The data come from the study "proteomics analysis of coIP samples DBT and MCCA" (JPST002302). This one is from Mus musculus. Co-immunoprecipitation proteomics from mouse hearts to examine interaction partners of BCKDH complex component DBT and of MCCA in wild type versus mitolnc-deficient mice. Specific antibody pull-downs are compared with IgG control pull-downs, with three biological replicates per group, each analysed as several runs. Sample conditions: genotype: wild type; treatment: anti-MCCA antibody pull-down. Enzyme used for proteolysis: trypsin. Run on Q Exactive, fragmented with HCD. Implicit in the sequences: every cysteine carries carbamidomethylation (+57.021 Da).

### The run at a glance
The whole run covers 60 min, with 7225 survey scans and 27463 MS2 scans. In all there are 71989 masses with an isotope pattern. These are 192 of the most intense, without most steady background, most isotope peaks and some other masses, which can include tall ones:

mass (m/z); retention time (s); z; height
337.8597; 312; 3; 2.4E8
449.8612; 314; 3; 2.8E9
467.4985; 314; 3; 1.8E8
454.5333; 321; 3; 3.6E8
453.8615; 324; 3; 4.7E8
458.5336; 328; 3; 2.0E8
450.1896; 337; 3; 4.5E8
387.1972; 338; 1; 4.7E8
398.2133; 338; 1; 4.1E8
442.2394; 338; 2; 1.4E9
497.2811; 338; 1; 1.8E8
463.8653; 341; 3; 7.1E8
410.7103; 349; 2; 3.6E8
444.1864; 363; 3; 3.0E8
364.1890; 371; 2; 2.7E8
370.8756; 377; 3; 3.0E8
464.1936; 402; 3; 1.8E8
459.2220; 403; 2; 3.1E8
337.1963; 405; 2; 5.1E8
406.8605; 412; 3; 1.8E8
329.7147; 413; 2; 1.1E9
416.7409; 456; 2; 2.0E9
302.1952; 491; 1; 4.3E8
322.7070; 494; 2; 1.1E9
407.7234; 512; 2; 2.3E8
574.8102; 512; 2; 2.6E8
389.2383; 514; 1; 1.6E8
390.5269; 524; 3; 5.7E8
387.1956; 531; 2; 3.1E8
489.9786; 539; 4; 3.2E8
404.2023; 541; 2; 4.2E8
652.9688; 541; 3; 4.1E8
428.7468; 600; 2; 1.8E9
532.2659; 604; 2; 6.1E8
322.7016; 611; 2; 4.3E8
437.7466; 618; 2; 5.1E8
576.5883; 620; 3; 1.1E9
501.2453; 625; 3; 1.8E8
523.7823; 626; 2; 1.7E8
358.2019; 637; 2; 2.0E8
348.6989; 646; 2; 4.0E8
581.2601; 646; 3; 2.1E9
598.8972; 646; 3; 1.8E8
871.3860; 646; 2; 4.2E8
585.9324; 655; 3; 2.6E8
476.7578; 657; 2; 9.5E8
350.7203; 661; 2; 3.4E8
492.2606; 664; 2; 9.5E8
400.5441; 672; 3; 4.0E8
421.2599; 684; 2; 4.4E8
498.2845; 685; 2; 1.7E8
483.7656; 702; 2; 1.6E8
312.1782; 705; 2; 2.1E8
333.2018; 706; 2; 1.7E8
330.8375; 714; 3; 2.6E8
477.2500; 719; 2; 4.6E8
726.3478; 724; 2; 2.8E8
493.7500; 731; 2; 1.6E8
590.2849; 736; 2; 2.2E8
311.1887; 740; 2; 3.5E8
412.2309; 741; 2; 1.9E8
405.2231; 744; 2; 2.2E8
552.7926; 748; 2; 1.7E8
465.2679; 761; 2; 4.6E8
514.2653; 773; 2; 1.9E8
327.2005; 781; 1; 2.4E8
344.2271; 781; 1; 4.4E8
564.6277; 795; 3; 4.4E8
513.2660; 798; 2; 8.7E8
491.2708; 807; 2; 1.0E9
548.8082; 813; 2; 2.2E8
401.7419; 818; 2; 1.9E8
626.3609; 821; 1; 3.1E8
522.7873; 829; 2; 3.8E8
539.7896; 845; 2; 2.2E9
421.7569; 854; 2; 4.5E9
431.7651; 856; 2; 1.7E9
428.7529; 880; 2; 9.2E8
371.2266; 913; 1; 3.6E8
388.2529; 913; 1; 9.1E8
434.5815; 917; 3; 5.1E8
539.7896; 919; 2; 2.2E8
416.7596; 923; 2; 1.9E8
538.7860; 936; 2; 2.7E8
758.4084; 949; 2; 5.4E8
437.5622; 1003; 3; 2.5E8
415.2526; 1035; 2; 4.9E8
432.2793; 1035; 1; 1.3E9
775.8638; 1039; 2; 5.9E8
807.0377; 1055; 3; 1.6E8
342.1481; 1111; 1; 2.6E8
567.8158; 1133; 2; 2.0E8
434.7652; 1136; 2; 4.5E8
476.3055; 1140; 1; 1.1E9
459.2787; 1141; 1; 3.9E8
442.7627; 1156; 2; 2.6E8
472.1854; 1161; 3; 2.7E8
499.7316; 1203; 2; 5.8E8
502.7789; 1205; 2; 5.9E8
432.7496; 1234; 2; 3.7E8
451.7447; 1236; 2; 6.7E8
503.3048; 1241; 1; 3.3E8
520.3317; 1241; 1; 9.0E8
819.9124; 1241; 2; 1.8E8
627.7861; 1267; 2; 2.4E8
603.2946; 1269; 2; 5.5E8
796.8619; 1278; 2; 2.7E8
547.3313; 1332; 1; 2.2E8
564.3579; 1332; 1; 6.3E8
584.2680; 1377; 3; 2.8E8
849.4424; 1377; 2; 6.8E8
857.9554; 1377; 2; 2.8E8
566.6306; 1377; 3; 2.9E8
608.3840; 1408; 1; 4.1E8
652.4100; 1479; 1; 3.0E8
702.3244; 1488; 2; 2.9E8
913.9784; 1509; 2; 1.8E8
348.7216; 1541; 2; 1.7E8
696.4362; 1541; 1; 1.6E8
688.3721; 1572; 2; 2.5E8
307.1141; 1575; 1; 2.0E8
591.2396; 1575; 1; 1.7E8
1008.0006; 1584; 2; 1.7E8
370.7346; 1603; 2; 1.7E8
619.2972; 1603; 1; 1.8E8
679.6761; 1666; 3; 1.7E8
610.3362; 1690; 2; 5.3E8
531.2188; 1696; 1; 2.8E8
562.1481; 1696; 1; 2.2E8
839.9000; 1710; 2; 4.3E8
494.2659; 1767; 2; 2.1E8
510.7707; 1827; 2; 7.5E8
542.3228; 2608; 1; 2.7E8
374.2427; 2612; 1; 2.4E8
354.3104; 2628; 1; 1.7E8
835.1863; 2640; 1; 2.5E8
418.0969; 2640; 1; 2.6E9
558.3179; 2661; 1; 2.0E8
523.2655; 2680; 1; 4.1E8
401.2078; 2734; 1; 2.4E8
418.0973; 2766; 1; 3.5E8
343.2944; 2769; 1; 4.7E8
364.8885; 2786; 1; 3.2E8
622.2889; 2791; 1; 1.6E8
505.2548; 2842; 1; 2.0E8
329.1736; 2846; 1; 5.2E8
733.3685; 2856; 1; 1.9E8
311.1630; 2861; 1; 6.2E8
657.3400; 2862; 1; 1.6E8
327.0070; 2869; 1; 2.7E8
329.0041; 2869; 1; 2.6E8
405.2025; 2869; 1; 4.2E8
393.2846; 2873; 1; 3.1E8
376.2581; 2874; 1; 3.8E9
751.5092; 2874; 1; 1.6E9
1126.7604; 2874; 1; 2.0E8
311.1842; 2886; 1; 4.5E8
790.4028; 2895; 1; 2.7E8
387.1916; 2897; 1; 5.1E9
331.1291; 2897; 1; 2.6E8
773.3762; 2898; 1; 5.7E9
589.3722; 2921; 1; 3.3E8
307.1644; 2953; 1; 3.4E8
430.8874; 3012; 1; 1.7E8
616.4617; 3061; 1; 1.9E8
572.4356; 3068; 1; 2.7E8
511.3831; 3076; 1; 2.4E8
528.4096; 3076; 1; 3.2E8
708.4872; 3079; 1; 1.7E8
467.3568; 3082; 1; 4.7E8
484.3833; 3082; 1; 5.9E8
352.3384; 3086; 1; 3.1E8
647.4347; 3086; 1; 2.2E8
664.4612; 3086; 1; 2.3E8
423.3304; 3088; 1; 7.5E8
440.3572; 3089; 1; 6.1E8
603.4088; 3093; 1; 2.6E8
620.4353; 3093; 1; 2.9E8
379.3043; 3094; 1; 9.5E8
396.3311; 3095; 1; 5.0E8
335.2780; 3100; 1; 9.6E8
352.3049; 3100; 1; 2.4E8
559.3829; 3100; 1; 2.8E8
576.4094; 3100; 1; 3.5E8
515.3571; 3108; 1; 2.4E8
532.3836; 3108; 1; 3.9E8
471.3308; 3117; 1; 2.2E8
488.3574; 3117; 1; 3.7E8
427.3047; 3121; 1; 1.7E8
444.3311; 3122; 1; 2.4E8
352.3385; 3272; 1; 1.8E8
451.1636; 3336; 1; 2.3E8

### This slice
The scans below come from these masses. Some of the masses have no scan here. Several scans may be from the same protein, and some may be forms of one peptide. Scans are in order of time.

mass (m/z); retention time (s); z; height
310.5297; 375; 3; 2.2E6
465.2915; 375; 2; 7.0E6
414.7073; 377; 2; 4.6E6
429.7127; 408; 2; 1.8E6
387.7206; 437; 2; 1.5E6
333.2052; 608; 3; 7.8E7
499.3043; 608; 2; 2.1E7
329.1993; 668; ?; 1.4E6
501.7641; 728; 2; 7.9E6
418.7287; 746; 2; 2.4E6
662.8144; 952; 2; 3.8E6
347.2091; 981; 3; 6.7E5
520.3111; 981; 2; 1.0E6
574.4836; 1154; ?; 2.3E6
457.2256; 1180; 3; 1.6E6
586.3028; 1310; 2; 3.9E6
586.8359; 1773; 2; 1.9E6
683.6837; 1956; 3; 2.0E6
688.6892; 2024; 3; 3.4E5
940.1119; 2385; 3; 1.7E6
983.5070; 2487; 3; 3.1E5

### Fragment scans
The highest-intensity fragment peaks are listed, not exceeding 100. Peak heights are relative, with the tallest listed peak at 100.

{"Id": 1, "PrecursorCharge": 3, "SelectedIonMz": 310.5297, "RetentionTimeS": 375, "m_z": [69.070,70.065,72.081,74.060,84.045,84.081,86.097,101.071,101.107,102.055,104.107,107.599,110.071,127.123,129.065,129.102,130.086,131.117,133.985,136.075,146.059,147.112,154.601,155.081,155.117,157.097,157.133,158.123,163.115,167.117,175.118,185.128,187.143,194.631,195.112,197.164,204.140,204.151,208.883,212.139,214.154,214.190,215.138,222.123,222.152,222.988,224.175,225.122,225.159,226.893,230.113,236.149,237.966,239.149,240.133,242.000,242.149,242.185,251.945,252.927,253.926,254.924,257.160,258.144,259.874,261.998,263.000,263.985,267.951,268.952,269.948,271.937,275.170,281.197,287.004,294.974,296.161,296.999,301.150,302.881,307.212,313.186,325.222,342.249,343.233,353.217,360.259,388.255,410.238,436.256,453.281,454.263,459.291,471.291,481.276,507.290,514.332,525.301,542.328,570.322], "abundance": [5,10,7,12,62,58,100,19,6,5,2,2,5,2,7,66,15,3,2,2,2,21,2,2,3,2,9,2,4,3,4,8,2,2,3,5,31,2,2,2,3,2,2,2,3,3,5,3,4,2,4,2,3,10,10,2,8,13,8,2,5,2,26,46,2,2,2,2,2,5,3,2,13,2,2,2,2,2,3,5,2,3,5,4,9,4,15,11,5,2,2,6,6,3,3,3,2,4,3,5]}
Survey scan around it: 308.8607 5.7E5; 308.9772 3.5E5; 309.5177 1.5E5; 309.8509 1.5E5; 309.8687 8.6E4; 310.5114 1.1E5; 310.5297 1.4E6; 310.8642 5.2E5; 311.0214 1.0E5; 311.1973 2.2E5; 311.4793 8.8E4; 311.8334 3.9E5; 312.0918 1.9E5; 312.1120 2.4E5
What each peak is: y1 147.11 | y1²⁺ 74.06 | y2 275.17 | y3 388.26 | y3²⁺ 194.63 | y4 459.29 | b2 242.19 | b3 343.23 | b4 471.29 | b4²⁺ 236.15 | b5 542.33 | y1-H2O 129.10 | y1-NH3 130.09 | y2-H2O 257.16 | y2-NH3 258.14 | y5-NH3 570.32 | b2-H2O 224.18 | b2-NH3 225.16 | b3-H2O 325.22 | b3-H2O²⁺ 163.12 | b4-H2O 453.28 | b4-NH3 454.26 | b5-NH3 525.30 | a1 101.11 | a2 214.19 | a5 514.33 | int(TQA) 301.15 | int(QAI) 313.19 | imm Q-NH3 84.05 | imm K-NH3 84.08 | imm L/I 86.10 | imm Q 101.07
Match: KLTQAIQK [99%]
Source protein: Small ribosomal subunit protein mS40 (Mrps18b, Q99N84)

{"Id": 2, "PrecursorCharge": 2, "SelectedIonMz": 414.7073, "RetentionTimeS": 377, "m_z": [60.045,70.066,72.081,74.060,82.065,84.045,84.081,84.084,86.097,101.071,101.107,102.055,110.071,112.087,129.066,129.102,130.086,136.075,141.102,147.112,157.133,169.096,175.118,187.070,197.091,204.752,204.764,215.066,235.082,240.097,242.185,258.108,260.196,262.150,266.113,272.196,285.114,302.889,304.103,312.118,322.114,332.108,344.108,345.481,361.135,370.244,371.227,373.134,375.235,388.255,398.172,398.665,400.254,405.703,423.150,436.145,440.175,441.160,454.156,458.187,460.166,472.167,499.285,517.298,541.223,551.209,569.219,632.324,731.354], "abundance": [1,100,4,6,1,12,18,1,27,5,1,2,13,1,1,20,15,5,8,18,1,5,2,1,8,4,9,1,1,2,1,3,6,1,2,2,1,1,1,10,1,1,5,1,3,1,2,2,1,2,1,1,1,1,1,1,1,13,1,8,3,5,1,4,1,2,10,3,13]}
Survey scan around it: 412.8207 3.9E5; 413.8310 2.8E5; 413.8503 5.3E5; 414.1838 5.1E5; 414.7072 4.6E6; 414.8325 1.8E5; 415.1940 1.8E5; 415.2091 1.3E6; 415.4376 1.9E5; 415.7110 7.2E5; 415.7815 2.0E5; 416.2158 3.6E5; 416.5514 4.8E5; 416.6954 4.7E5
What each peak is: y1 147.11 | y2 260.20 | y3 388.26 | y4 517.30 | b3 312.12 | b4 441.16 | b5 569.22 | y1-H2O 129.10 | y1-NH3 130.09 | y2-H2O 242.19 | y3-H2O 370.24 | y3-NH3 371.23 | y4-H2O 499.29 | b4-H2O 423.15 | b5-H2O 551.21 | a1 84.05 | a5 541.22 | precursor-H2O²⁺ 405.70 | int(EAEQ) 458.19 | imm K-NH3 84.08 | imm L/I 86.10 | imm Q 101.07 | imm K 101.11 | imm E 102.06
Match: (pyro)-QEAEQLK [95%]
Source protein: Guanine nucleotide-binding protein G(I)/G(S)/G(T) subunit beta-3 (Gnb3, Q61011) (or a close relative)

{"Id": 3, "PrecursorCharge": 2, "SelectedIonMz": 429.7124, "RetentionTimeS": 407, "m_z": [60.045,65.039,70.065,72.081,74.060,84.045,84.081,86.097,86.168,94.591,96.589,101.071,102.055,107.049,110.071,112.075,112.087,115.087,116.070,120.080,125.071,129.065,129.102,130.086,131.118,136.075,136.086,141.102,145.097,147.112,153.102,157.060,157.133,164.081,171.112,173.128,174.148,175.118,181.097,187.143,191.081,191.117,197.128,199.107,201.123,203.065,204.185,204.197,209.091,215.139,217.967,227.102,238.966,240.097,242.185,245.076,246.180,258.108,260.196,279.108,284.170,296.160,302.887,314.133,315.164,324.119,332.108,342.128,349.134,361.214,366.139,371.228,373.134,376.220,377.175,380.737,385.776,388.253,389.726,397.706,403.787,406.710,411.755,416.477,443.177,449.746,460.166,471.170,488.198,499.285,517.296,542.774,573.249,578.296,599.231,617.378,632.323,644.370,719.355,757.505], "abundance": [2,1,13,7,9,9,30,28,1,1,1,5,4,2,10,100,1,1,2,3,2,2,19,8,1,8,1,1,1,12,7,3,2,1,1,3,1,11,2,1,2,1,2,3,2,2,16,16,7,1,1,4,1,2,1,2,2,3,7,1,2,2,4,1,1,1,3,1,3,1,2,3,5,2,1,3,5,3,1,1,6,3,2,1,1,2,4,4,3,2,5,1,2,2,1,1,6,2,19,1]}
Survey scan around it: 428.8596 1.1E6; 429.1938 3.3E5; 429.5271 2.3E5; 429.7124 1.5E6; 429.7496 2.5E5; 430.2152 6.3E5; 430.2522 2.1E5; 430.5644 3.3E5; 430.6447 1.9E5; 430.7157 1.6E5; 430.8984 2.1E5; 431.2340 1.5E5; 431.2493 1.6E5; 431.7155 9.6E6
What each peak is: y1 147.11 | y2 260.20 | y4 388.25 | y5 517.30 | y6 632.32 | b2 227.10 | b3 342.13 | b4 471.17 | b6 599.23 | y1-H2O 129.10 | y1-NH3 130.09 | y2-H2O 242.19 | y4-NH3 371.23 | y5-H2O 499.29 | b2-H2O 209.09 | b3-H2O 324.12 | a2 199.11 | a3 314.13 | a4 443.18 | int(EAG-H2O) 240.10 | int(EAG) 258.11 | int(DEAG) 373.13 | imm P 70.07 | imm E-H2O 84.05 | imm K-NH3 84.08 | imm L/I 86.10 | imm E 102.06
Match: PEDEAGIK [95%]
Source protein: Acyl-protein thioesterase 2 (Lypla2, Q9WTL7)

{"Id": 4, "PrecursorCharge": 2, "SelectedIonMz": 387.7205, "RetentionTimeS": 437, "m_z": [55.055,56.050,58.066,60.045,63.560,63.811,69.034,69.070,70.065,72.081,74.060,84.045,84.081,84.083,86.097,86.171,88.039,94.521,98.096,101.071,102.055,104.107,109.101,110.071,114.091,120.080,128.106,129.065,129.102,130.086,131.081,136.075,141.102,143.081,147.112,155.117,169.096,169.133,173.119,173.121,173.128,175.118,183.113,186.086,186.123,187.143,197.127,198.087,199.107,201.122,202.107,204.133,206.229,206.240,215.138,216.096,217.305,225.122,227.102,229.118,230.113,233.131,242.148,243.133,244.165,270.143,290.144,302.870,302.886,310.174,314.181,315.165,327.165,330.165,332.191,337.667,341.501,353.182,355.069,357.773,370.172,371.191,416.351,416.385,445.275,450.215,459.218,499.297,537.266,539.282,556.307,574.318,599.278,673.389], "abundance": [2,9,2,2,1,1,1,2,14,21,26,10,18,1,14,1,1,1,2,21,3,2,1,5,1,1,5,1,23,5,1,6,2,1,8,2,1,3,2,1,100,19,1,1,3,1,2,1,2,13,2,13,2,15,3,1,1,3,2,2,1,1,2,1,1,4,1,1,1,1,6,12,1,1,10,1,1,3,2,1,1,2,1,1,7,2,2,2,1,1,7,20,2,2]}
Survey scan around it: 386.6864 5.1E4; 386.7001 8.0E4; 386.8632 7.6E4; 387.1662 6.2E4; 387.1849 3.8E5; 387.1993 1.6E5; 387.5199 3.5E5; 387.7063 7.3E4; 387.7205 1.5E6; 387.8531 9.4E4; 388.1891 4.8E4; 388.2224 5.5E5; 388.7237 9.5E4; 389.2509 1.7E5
What each peak is: y1 147.11 | y2 204.13 | y3 332.19 | y4 445.28 | y5 574.32 | y6 673.39 | b2 201.12 | b3 330.17 | y1-H2O 129.10 | y1-NH3 130.09 | y2-H2O 186.12 | y3-H2O 314.18 | y3-NH3 315.17 | y5-H2O 556.31 | b2-H2O 183.11 | a1 74.06 | a2 173.13 | int(QG) 186.09 | int(EL-CO) 215.14 | int(EL-H2O) 225.12 | int(VE) 229.12 | int(LQ) 242.15 | int(EL) 243.13 | int(ELQ-H2O) 353.18 | int(ELQ) 371.19 | imm V 72.08 | imm E-H2O 84.05 | imm K-NH3 84.08 | imm L/I 86.10 | imm Q 101.07 | imm E 102.06
Match: TVELQGK [99%]
Source protein: Ras-related protein Rab-10 (Rab10, P61027)

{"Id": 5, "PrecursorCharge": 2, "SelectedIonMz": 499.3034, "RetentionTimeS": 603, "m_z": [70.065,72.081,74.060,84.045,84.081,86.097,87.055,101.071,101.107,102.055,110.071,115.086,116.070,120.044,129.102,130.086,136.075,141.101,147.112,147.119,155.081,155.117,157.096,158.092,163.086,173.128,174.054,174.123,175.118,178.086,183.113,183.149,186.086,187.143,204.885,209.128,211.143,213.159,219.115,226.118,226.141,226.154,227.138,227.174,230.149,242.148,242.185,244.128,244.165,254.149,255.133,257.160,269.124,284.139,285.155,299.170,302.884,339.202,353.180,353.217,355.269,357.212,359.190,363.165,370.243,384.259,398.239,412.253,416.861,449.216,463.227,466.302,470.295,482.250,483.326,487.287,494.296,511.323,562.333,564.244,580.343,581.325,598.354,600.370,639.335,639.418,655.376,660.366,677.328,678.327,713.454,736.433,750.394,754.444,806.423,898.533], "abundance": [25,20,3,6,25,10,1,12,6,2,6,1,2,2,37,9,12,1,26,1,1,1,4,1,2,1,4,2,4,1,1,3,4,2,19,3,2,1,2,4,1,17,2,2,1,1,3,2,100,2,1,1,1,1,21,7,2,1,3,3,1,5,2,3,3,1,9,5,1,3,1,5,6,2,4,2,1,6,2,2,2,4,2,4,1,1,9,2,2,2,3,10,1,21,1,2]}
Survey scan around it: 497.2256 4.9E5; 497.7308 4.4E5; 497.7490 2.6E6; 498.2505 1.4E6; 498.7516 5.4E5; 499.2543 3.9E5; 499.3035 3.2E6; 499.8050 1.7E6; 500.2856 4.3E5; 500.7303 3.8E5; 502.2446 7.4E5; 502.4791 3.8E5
What each peak is: y1 147.11 | y2 244.17 | y3 359.19 | y4 487.29 | y5 600.37 | y6 713.45 | y8 898.53 | b2 157.10 | b3 285.16 | b4 398.24 | b5 511.32 | b6 639.42 | b7 754.44 | y1-NH3 130.09 | y2-H2O 226.15 | y2-NH3 227.14 | y7-H2O²⁺ 412.25 | b5-NH3 494.30 | b7-H2O 736.43 | a2 129.10 | a3 257.16 | a4 370.24 | a5 483.33 | int(GQ-CO) 158.09 | int(GQ) 186.09 | int(LL) 227.17 | int(QL) 242.15 | int(LK) 242.19 | int(KD) 244.13 | int(GQL) 299.17 | int(LLK) 355.27 | int(LKD) 357.21 | int(LLKD) 470.30 | imm P 70.07 | imm V 72.08 | imm Q-NH3 84.05 | imm K-NH3 84.08 | imm L/I 86.10 | imm Q 101.07 | imm K 101.11
Match: VGQLLKDPK [99%]
Source protein: ATP synthase peripheral stalk subunit OSCP, mitochondrial (Atp5po, Q9DB20)

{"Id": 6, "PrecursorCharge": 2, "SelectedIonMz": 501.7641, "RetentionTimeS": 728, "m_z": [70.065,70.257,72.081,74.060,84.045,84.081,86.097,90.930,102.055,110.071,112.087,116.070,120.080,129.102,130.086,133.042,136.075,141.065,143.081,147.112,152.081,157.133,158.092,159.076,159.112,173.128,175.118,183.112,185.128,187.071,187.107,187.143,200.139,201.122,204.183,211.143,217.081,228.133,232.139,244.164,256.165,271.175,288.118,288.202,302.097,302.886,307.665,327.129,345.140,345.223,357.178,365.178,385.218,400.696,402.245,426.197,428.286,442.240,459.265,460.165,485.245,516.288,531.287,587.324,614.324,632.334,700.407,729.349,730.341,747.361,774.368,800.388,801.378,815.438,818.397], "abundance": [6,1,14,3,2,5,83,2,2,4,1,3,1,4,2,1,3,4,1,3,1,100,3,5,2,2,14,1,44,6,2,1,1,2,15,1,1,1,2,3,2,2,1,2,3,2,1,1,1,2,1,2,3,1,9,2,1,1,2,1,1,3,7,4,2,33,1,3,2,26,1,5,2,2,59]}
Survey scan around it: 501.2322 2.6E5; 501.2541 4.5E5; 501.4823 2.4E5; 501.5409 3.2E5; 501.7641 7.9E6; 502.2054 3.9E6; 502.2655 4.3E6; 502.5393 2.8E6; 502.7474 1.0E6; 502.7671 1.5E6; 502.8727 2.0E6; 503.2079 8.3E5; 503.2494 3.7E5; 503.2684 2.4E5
What each peak is: y1 175.12 | y2 288.20 | y3 402.25 | y4 531.29 | y5 632.33 | y6 747.36 | y7 818.40 | b2 185.13 | b3 256.17 | y1-NH3 158.09 | y2-NH3 271.18 | y3-NH3 385.22 | y5-H2O 614.32 | y5-H2O²⁺ 307.67 | y6-H2O 729.35 | y6-NH3 730.34 | y6-H2O²⁺ 365.18 | y7-H2O 800.39 | y7-NH3 801.38 | y7-H2O²⁺ 400.70 | a2 157.13 | int(AD-CO) 159.08 | int(AD) 187.07 | int(NL-CO) 200.14 | int(DT) 217.08 | int(NL) 228.13 | int(ADT) 288.12 | int(TEN-H2O) 327.13 | int(TEN) 345.14 | int(ENL) 357.18 | int(DTEN) 460.17 | imm T 74.06 | imm E-H2O 84.05 | imm L/I 86.10 | imm E 102.06 | imm R-NH3 112.09
Match: ALADTENLR [99%]
Source protein: GrpE protein homolog 1, mitochondrial (Grpel1, Q99LP6)

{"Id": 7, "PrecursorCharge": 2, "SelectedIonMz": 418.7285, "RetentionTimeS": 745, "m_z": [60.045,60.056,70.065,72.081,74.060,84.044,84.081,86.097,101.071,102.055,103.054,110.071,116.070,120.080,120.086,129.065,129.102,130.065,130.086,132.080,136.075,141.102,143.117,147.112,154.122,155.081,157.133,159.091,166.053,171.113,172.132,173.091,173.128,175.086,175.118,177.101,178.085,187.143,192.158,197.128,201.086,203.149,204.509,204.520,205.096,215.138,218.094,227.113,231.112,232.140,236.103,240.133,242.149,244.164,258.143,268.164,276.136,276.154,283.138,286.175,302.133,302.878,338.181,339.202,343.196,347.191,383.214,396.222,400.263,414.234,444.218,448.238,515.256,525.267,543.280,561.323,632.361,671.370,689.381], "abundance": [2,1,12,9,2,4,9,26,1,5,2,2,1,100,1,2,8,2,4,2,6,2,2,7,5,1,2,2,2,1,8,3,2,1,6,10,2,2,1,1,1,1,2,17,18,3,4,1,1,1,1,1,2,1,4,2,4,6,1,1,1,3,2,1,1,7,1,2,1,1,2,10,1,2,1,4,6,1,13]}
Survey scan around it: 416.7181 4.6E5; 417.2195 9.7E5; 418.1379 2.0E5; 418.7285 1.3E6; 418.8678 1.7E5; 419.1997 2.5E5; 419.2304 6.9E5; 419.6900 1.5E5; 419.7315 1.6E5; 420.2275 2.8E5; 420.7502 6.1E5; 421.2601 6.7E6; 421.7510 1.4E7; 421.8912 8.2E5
What each peak is: y1 147.11 | y2 276.15 | y3 347.19 | y4 448.24 | y5 561.32 | y6 632.36 | y7 689.38 | b2 205.10 | b3 276.14 | y1-H2O 129.10 | y1-NH3 130.09 | y2-H2O 258.14 | y7-H2O 671.37 | a2 177.10 | int(GA-CO) 101.07 | int(GA) 129.07 | int(TA-H2O) 155.08 | int(TA) 173.09 | int(LT-CO) 187.14 | int(LT-H2O) 197.13 | int(AE) 201.09 | int(LT) 215.14 | int(GAL) 242.15 | int(ALT-H2O) 268.16 | int(ALT) 286.18 | int(TAE) 302.13 | int(GALT) 343.20 | imm T 74.06 | imm E-H2O 84.04 | imm K-NH3 84.08 | imm L/I 86.10 | imm E 102.06 | imm F 120.08
Match: FGALTAEK [99%]
Source protein: Acyl-protein thioesterase 2 (Lypla2, Q9WTL7)

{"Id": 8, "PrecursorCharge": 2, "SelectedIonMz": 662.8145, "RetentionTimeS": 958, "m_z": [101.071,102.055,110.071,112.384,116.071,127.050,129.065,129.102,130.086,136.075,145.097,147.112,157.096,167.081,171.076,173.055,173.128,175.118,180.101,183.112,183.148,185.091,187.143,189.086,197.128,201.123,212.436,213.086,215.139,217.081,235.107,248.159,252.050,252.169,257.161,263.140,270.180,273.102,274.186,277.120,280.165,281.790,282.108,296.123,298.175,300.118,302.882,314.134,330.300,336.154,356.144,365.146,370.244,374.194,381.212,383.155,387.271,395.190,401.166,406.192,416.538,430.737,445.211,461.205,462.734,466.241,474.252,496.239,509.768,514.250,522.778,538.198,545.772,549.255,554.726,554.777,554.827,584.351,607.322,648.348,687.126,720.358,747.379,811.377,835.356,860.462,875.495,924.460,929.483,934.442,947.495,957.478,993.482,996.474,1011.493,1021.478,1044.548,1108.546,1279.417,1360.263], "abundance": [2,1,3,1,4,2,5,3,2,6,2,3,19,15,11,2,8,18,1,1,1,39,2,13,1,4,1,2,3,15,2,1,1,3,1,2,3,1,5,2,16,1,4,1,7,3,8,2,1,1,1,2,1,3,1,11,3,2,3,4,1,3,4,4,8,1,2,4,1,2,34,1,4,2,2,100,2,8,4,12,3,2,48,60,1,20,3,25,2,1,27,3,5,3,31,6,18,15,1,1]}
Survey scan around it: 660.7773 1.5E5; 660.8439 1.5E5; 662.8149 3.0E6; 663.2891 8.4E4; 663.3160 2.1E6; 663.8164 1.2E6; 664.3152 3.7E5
What each peak is: y1 175.12 | y2 274.19 | y3 387.27 | y5 607.32 | y7 811.38 | y7²⁺ 406.19 | y8 924.46 | y8²⁺ 462.73 | y9 1011.49 | y10 1108.55 | y10²⁺ 554.78 | b2 217.08 | b3 314.13 | b4 401.17 | b5 514.25 | y2-NH3 257.16 | y3-NH3 370.24 | y7-CH4SO 747.38 | y7-CH4SO²⁺ 374.19 | y8-CH4SO 860.46 | y8-CH4SO²⁺ 430.74 | y9-CH4SO 947.50 | y9-H2O 993.48 | y10-CH4SO 1044.55 | y10-CH4SO²⁺ 522.78 | y10-H2O²⁺ 545.77 | b3-H2O 296.12 | b4-H2O 383.16 | b5-H2O 496.24 | a2 189.09 | int(PS-CO) 157.10 | int(PS-H2O) 167.08 | int(SI-CO) 173.13 | int(SI-H2O) 183.11 | int(PS) 185.09 | int(SI) 201.12 | int(DP) 213.09 | int(M(diox)I) 277.12 | int(PSI-H2O) 280.17 | int(DPS-H2O) 282.11 | int(PSI) 298.18 | int(DPS) 300.12 | int(PSIM(ox)) 445.21
Match: TDPSIM(ox)GGM(diox)IVR [85%]; alternatively something else [15%]
Source protein: ATP synthase peripheral stalk subunit OSCP, mitochondrial (Atp5po, Q9DB20)

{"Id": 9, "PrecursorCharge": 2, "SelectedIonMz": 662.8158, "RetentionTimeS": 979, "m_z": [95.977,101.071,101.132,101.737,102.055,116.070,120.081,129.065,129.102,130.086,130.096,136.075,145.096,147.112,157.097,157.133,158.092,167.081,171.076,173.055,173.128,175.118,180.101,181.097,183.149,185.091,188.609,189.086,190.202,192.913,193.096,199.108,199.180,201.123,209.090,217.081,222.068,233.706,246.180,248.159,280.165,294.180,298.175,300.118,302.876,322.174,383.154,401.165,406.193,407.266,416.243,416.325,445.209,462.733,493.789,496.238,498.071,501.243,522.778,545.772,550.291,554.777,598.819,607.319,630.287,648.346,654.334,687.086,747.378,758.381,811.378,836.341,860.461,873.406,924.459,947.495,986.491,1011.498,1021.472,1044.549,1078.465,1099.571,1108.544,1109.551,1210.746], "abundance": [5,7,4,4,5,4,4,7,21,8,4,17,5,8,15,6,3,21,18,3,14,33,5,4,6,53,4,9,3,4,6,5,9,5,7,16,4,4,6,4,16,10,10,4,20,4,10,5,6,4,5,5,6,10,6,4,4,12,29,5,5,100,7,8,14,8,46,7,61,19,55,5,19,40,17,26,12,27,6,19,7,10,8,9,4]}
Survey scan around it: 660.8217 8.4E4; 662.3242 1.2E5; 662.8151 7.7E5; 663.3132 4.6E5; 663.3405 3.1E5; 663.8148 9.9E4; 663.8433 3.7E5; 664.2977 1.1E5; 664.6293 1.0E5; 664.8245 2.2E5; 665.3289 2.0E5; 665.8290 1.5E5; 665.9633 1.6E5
The same precursor as scan 8 and at about the same time. The peaks in common include that scan's y5, y7, y7²⁺, y8, y8²⁺, y9, y10 and y10²⁺.
What each peak is: y1 175.12 | y5 607.32 | y7 811.38 | y7²⁺ 406.19 | y8 924.46 | y8²⁺ 462.73 | y9 1011.50 | y10 1108.54 | y10²⁺ 554.78 | b2 217.08 | b4 401.17 | y1-NH3 158.09 | y7-CH4SO 747.38 | y8-CH4SO 860.46 | y9-CH4SO 947.50 | y10-CH4SO 1044.55 | y10-CH4SO²⁺ 522.78 | y10-H2O²⁺ 545.77 | b4-H2O 383.15 | b5-H2O 496.24 | a2 189.09 | int(PSI-H2O) 280.17 | int(PSI) 298.18 | int(DPS) 300.12 | int(PSIM(ox)) 445.21 | y10 13C 1109.55
Match: TDPSIM(ox)GGM(diox)IVR [85%]; alternatively something else [15%]
Source protein: ATP synthase peripheral stalk subunit OSCP, mitochondrial (Atp5po, Q9DB20)

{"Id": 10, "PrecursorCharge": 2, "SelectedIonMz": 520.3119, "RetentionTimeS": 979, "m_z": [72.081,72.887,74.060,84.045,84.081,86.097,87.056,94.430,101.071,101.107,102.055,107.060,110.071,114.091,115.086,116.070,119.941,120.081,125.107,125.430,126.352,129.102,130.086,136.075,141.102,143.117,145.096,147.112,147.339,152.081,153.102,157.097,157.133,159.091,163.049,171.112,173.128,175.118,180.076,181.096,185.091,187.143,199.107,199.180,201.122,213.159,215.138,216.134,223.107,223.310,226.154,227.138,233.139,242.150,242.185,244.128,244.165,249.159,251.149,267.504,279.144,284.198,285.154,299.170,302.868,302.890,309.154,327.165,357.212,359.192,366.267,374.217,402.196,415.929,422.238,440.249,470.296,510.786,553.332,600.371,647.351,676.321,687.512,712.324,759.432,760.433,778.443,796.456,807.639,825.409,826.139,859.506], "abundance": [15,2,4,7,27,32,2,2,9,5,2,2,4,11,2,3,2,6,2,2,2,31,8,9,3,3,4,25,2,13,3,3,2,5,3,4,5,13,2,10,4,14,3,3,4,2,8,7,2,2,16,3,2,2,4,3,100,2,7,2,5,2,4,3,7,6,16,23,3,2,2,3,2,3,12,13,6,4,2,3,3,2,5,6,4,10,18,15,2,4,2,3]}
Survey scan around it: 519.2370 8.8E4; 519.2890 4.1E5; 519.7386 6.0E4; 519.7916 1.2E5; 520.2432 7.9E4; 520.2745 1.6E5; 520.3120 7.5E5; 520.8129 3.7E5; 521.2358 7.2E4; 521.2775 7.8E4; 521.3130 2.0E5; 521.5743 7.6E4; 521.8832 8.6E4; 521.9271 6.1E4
Against scan 5, the neutral mass is about 42.02 Da heavier. The peaks in common include that scan's y1, y2, y3 and y5. Moved by the same mass: that scan's b2 to 199.11, b3 to 327.17, b4 to 440.25, b5 to 553.33, b7 to 796.46.
What each peak is: y1 147.11 | y2 244.17 | y3 359.19 | y5 600.37 | b2 199.11 | b3 327.17 | b4 440.25 | b5 553.33 | b7 796.46 | y1-H2O 129.10 | y1-NH3 130.09 | y2-H2O 226.15 | y2-NH3 227.14 | b2-H2O 181.10 | b3-H2O 309.15 | b4-H2O 422.24 | b7-H2O 778.44 | a1 114.09 | a2 171.11 | a3 299.17 | int(KD-CO) 216.13 | int(QL) 242.15 | int(LK) 242.19 | int(KD) 244.13 | int(LKD) 357.21 | int(LLKD) 470.30 | imm V 72.08 | imm Q-NH3 84.05 | imm K-NH3 84.08 | imm L/I 86.10 | imm Q 101.07 | imm K 101.11
Match: (ac)-VGQLLKDPK [90%]
Source protein: ATP synthase peripheral stalk subunit OSCP, mitochondrial (Atp5po, Q9DB20)

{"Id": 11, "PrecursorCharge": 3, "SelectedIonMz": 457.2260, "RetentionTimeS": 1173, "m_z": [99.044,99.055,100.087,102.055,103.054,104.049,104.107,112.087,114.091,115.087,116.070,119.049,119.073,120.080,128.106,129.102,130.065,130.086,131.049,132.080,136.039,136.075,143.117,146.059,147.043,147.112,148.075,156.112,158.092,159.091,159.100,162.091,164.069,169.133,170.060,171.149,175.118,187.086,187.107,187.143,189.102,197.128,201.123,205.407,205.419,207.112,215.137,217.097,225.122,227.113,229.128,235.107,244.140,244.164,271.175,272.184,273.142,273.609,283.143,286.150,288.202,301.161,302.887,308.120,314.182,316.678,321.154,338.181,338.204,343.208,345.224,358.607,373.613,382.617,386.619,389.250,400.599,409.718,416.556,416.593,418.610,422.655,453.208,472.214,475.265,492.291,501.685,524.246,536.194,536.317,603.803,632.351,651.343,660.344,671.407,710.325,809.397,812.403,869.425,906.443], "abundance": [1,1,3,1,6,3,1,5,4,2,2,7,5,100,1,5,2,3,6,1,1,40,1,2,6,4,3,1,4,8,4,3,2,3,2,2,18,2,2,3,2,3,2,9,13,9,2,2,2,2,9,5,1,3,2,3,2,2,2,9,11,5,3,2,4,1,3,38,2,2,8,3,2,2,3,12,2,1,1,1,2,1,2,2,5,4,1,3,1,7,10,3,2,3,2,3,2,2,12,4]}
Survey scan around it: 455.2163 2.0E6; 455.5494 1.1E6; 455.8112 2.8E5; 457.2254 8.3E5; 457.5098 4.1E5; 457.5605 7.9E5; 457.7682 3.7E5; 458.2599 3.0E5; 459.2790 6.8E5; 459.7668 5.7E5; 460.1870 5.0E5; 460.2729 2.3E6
What each peak is: y1 175.12 | y2 338.18 | y3 453.21 | y4 524.25 | y5 710.33 | y6 809.40 | y7 906.44 | y10²⁺ 603.80 | b3 308.12 | b6 660.34 | y1-NH3 158.09 | y2-NH3 321.15 | a6 632.35 | int(GSR) 301.16 | int(VWAD) 472.21 | imm R-NH3 112.09 | imm Y 136.08 | imm W 159.09
Match: YGSRPVWADYR [99%]
Source protein: Small ribosomal subunit protein mS40 (Mrps18b, Q99N84)

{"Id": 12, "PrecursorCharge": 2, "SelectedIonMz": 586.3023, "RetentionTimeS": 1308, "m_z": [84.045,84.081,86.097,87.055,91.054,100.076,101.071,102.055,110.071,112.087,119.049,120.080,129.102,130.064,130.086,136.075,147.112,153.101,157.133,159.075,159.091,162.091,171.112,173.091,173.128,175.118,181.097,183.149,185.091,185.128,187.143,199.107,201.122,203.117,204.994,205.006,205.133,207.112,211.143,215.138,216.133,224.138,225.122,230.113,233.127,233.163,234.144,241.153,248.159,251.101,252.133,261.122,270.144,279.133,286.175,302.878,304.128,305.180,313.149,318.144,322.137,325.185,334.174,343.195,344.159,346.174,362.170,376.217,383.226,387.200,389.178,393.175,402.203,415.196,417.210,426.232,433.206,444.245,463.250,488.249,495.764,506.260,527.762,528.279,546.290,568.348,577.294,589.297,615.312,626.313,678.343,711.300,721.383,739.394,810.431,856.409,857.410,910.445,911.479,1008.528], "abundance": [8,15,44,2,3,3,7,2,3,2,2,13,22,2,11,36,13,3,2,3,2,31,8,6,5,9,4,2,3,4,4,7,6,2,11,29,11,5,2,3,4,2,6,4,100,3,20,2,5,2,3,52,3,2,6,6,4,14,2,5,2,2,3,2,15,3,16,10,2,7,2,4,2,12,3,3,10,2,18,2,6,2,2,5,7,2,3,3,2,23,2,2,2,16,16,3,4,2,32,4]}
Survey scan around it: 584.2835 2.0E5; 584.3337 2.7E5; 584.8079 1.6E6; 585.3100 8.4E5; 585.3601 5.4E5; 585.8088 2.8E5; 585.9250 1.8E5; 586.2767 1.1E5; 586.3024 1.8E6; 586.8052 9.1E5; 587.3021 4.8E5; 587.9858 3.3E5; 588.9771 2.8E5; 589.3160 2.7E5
What each peak is: y1 147.11 | y2 234.14 | y3 305.18 | y4 376.22 | y5 463.25 | y6 626.31 | y7 739.39 | y8 810.43 | y9 911.48 | b2 261.12 | b3 362.17 | b4 433.21 | b5 546.29 | y1-H2O 129.10 | y1-NH3 130.09 | y2-H2O 216.13 | y7-H2O 721.38 | b3-H2O 344.16 | b4-H2O 415.20 | b5-H2O 528.28 | a1 162.09 | a2 233.13 | a3 334.17 | precursor-H2O²⁺ 577.29 | int(AL-CO) 157.13 | int(SA) 159.08 | int(AT) 173.09 | int(AL) 185.13 | int(SAA) 230.11 | int(YS) 251.10 | int(TAL) 286.18 | int(YSA-H2O) 304.13 | int(YSA) 322.14 | int(YSAA) 393.18 | imm K-NH3 84.08 | imm L/I 86.10 | imm Y 136.08
Match: (+26)-YATALYSAASK [65%]; alternatively something else [35%]
Source protein: ATP synthase peripheral stalk subunit OSCP, mitochondrial (Atp5po, Q9DB20), if the peptide is right

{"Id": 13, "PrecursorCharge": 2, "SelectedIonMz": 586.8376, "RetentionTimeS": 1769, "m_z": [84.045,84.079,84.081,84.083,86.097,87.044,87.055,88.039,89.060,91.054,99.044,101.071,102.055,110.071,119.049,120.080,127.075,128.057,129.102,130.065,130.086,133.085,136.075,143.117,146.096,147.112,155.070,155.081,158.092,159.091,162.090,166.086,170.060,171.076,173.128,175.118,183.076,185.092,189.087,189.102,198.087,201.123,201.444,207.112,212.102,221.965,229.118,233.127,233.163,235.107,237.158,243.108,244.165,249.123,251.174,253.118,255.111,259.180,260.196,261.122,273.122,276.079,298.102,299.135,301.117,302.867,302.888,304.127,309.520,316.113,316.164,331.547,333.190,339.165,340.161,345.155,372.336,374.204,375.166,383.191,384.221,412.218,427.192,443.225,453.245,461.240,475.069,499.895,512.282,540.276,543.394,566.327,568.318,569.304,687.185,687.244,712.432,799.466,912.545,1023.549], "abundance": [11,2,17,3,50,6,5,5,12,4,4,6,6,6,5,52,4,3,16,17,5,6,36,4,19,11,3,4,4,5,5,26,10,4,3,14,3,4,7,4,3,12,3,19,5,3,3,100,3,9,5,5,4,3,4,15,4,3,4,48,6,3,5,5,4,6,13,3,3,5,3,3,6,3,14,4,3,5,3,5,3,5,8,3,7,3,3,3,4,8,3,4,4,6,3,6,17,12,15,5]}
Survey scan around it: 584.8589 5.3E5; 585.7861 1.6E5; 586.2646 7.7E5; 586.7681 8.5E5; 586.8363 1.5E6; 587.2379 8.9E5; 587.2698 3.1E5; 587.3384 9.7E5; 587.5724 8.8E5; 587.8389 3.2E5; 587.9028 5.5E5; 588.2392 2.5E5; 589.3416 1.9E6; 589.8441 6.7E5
What each peak is: y1 147.11 | y2 260.20 | y6 712.43 | y7 799.47 | y8 912.55 | b2 261.12 | b3 374.20 | b4 461.24 | y1-H2O 129.10 | y1-NH3 130.09 | b4-H2O 443.23 | b5-H2O 540.28 | a2 233.13 | int(SPN) 299.14 | int(PNQ) 340.16 | int(LSPN) 412.22 | int(SPNQ) 427.19 | int(PNQI) 453.25 | int(PNQIL) 566.33 | imm Q-NH3 84.05 | imm K-NH3 84.08 | imm L/I 86.10 | imm N 87.06 | imm Q 101.07 | imm F 120.08
Match: (+26)-SFLSPNQILK [80%]; alternatively something else [20%]
Source protein: ATP synthase peripheral stalk subunit OSCP, mitochondrial (Atp5po, Q9DB20), if the peptide is right

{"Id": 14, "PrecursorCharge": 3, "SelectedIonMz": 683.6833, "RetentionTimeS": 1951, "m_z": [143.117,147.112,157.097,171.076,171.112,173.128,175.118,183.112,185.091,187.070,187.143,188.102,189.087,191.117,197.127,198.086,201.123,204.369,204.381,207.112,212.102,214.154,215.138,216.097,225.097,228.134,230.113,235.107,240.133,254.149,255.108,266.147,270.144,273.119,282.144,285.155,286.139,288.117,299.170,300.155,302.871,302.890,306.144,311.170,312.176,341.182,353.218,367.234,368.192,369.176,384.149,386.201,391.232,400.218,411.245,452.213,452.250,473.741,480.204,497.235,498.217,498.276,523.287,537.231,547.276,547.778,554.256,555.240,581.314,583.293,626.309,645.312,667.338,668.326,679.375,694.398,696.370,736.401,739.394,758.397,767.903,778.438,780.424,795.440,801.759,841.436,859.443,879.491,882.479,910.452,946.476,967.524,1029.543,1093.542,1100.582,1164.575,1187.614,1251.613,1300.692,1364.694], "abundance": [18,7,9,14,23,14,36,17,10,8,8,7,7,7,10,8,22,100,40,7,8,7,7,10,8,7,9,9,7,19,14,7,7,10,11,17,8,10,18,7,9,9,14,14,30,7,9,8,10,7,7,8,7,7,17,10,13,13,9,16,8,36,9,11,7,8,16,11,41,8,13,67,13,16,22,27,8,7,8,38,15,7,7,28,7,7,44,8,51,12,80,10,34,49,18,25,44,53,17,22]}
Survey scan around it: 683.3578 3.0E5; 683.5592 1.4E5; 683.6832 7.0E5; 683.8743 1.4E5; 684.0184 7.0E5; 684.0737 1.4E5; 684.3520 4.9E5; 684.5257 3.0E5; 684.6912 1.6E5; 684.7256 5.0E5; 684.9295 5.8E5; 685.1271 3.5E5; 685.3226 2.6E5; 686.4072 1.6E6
What each peak is: y1 175.12 | y2 312.18 | y3 411.25 | y4 498.28 | y5 645.31 | y6 758.40 | y7 859.44 | y8 946.48 | y8²⁺ 473.74 | y9 1093.54 | y9²⁺ 547.28 | y10 1164.58 | y11 1251.61 | y11²⁺ 626.31 | y12 1364.69 | y13²⁺ 739.39 | y14²⁺ 767.90 | b2 171.11 | b3 285.16 | b4 386.20 | y5-CH4SO 581.31 | y6-CH4SO 694.40 | y7-CH4SO 795.44 | y7-H2O 841.44 | y8-CH4SO 882.48 | y9-CH4SO 1029.54 | y10-CH4SO 1100.58 | y11-CH4SO 1187.61 | y12-CH4SO 1300.69 | b4-H2O 368.19 | b4-NH3 369.18 | b5-H2O 497.24 | b5-NH3 498.22 | b6-H2O 554.26 | b6-NH3 555.24 | b7-H2O 667.34 | b7-NH3 668.33 | b8-H2O 780.42 | a2 143.12 | int(ST-H2O) 171.08 | int(IS-CO) 173.13 | int(IS-H2O) 183.11 | int(Q(deam)G) 187.07 | int(TI-CO) 187.14 | int(NT-CO) 188.10 | int(ST) 189.09 | int(TI-H2O) 197.13 | int(NT-H2O) 198.09 | int(IS) 201.12 | int(FS-CO) 207.11 | int(TI) 215.14 | int(NT) 216.10 | int(FS) 235.11 | int(GNT-H2O) 255.11 | int(GNT) 273.12 | int(TQ(deam)G) 288.12 | int(Q(deam)GI) 300.16 | int(SAF) 306.14 | y9²⁺ 13C 547.78
Match: LGNTQ(deam)GIISAFSTIM(ox)SVHR [90%]; alternatively LGN(deam)TQGIISAFSTIM(ox)SVHR [5%]
Positional isomers that this scan does not fully resolve.
Source protein: ATP synthase peripheral stalk subunit OSCP, mitochondrial (Atp5po, Q9DB20)

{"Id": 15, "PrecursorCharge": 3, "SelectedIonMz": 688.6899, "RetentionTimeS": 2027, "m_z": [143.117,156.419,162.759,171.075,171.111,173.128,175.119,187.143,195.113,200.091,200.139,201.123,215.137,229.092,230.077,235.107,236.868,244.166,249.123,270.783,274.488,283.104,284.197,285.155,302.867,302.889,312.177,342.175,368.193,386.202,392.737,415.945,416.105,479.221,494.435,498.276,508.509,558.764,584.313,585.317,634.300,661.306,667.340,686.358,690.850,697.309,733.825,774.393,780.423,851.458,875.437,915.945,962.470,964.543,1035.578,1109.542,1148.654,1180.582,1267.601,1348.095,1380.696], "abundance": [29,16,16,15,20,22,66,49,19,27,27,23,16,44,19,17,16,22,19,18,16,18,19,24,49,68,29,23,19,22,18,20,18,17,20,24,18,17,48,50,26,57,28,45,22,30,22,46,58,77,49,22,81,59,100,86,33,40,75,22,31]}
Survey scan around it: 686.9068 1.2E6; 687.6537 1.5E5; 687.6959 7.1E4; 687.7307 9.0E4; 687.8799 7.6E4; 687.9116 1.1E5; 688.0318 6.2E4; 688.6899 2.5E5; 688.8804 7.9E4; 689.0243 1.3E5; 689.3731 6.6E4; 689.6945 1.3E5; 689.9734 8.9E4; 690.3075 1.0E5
Compared with scan 14, the neutral mass is about 15.02 Da heavier. The peaks in common include that scan's b2, b3, b4, y1, y2 and y4.
What each peak is: y1 175.12 | y2 312.18 | y4 498.28 | y5 661.31 | y6 774.39 | y7 875.44 | y8 962.47 | y9 1109.54 | y10 1180.58 | y11 1267.60 | y11²⁺ 634.30 | y12 1380.70 | y12²⁺ 690.85 | b2 171.11 | b3 285.16 | b4 386.20 | b4-H2O 368.19 | b7-NH3 667.34 | b8-NH3 780.42 | a2 143.12 | int(IS-CO) 173.13 | int(TI-CO) 187.14 | int(IS) 201.12 | int(TI) 215.14 | int(FS) 235.11 | int(GII) 284.20
Match: LGNTQGIISAFSTIM(diox)SVHR [90%]
Source protein: ATP synthase peripheral stalk subunit OSCP, mitochondrial (Atp5po, Q9DB20)

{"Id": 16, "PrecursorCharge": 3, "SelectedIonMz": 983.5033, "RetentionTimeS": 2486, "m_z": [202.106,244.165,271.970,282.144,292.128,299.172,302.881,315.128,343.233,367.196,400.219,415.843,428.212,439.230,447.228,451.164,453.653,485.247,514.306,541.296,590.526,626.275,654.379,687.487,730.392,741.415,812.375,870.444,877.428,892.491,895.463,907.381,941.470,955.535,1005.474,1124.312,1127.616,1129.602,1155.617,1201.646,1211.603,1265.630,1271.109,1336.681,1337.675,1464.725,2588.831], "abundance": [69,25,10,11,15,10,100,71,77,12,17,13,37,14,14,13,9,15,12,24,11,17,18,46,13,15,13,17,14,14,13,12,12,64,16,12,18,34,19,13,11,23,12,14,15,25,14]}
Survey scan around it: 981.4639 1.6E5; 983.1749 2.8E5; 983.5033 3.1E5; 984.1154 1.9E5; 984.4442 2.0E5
What each peak is: y3 343.23 | y6 730.39 | y7 877.43 | y8 1005.47 | y10 1265.63 | y11 1336.68 | y12 1464.73 | b3 315.13 | b4 428.21 | b5 541.30 | b6 654.38 | b7 741.42 | a4 400.22 | int(AVQ) 299.17 | y11 13C 1337.68
Match: GEQILLSDN(deam)AASLAVQAFLQM(ox)CNLPVK as its M+1 isotope [50%]; alternatively GEQILLSDNAASLAVQAFLQM(ox)CNLPVK as its M+2 isotope [40%]
Deamidation and a 13C precursor both add about 1 Da.
Source protein: Metaxin-2 (Mtx2, O88441)

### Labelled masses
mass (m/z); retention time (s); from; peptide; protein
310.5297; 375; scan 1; KLTQAIQK; Mrps18b
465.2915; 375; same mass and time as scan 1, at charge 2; KLTQAIQK; Mrps18b
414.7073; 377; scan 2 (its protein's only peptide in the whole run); (pyro)-QEAEQLK; Gnb3 (or a close relative) (rests on one peptide)
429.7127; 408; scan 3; PEDEAGIK; Lypla2
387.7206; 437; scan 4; TVELQGK; Rab10
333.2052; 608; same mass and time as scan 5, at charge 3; VGQLLKDPK; Atp5po
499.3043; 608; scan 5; VGQLLKDPK; Atp5po
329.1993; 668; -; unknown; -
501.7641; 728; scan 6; ALADTENLR; Grpel1
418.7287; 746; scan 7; FGALTAEK; Lypla2
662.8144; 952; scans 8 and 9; TDPSIM(ox)GGM(diox)IVR; Atp5po
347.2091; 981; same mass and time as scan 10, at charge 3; (ac)-VGQLLKDPK; Atp5po
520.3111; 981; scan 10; (ac)-VGQLLKDPK; Atp5po
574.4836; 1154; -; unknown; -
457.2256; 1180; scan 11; YGSRPVWADYR; Mrps18b
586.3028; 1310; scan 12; (+26)-YATALYSAASK (uncertain); Atp5po, if the peptide is right
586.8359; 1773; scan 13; (+26)-SFLSPNQILK (uncertain); Atp5po, if the peptide is right
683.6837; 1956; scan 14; LGNTQ(deam)GIISAFSTIM(ox)SVHR (site uncertain); Atp5po
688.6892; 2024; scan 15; LGNTQGIISAFSTIM(diox)SVHR; Atp5po
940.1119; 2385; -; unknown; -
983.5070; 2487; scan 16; GEQILLSDN(deam)AASLAVQAFLQM(ox)CNLPVK as its M+1 isotope (uncertain); Mtx2

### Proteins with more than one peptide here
- Scans 1 and 11: 2 peptides of Small ribosomal subunit protein mS40 (Mrps18b, Q99N84). These scans cover residues 66-76 and 147-154 of its 254 residues.
- Scans 3 and 7: 2 peptides of Acyl-protein thioesterase 2 (Lypla2, Q9WTL7). These scans cover residues 86-93 and 183-190 of its 231 residues.
- Scans 5, 8, 9, 10, 14 and 15: 3 peptides of ATP synthase peripheral stalk subunit OSCP, mitochondrial (Atp5po, Q9DB20). These scans cover residues 65-73, 118-136 and 177-188 of its 213 residues. Scans 12 and 13 may belong here too.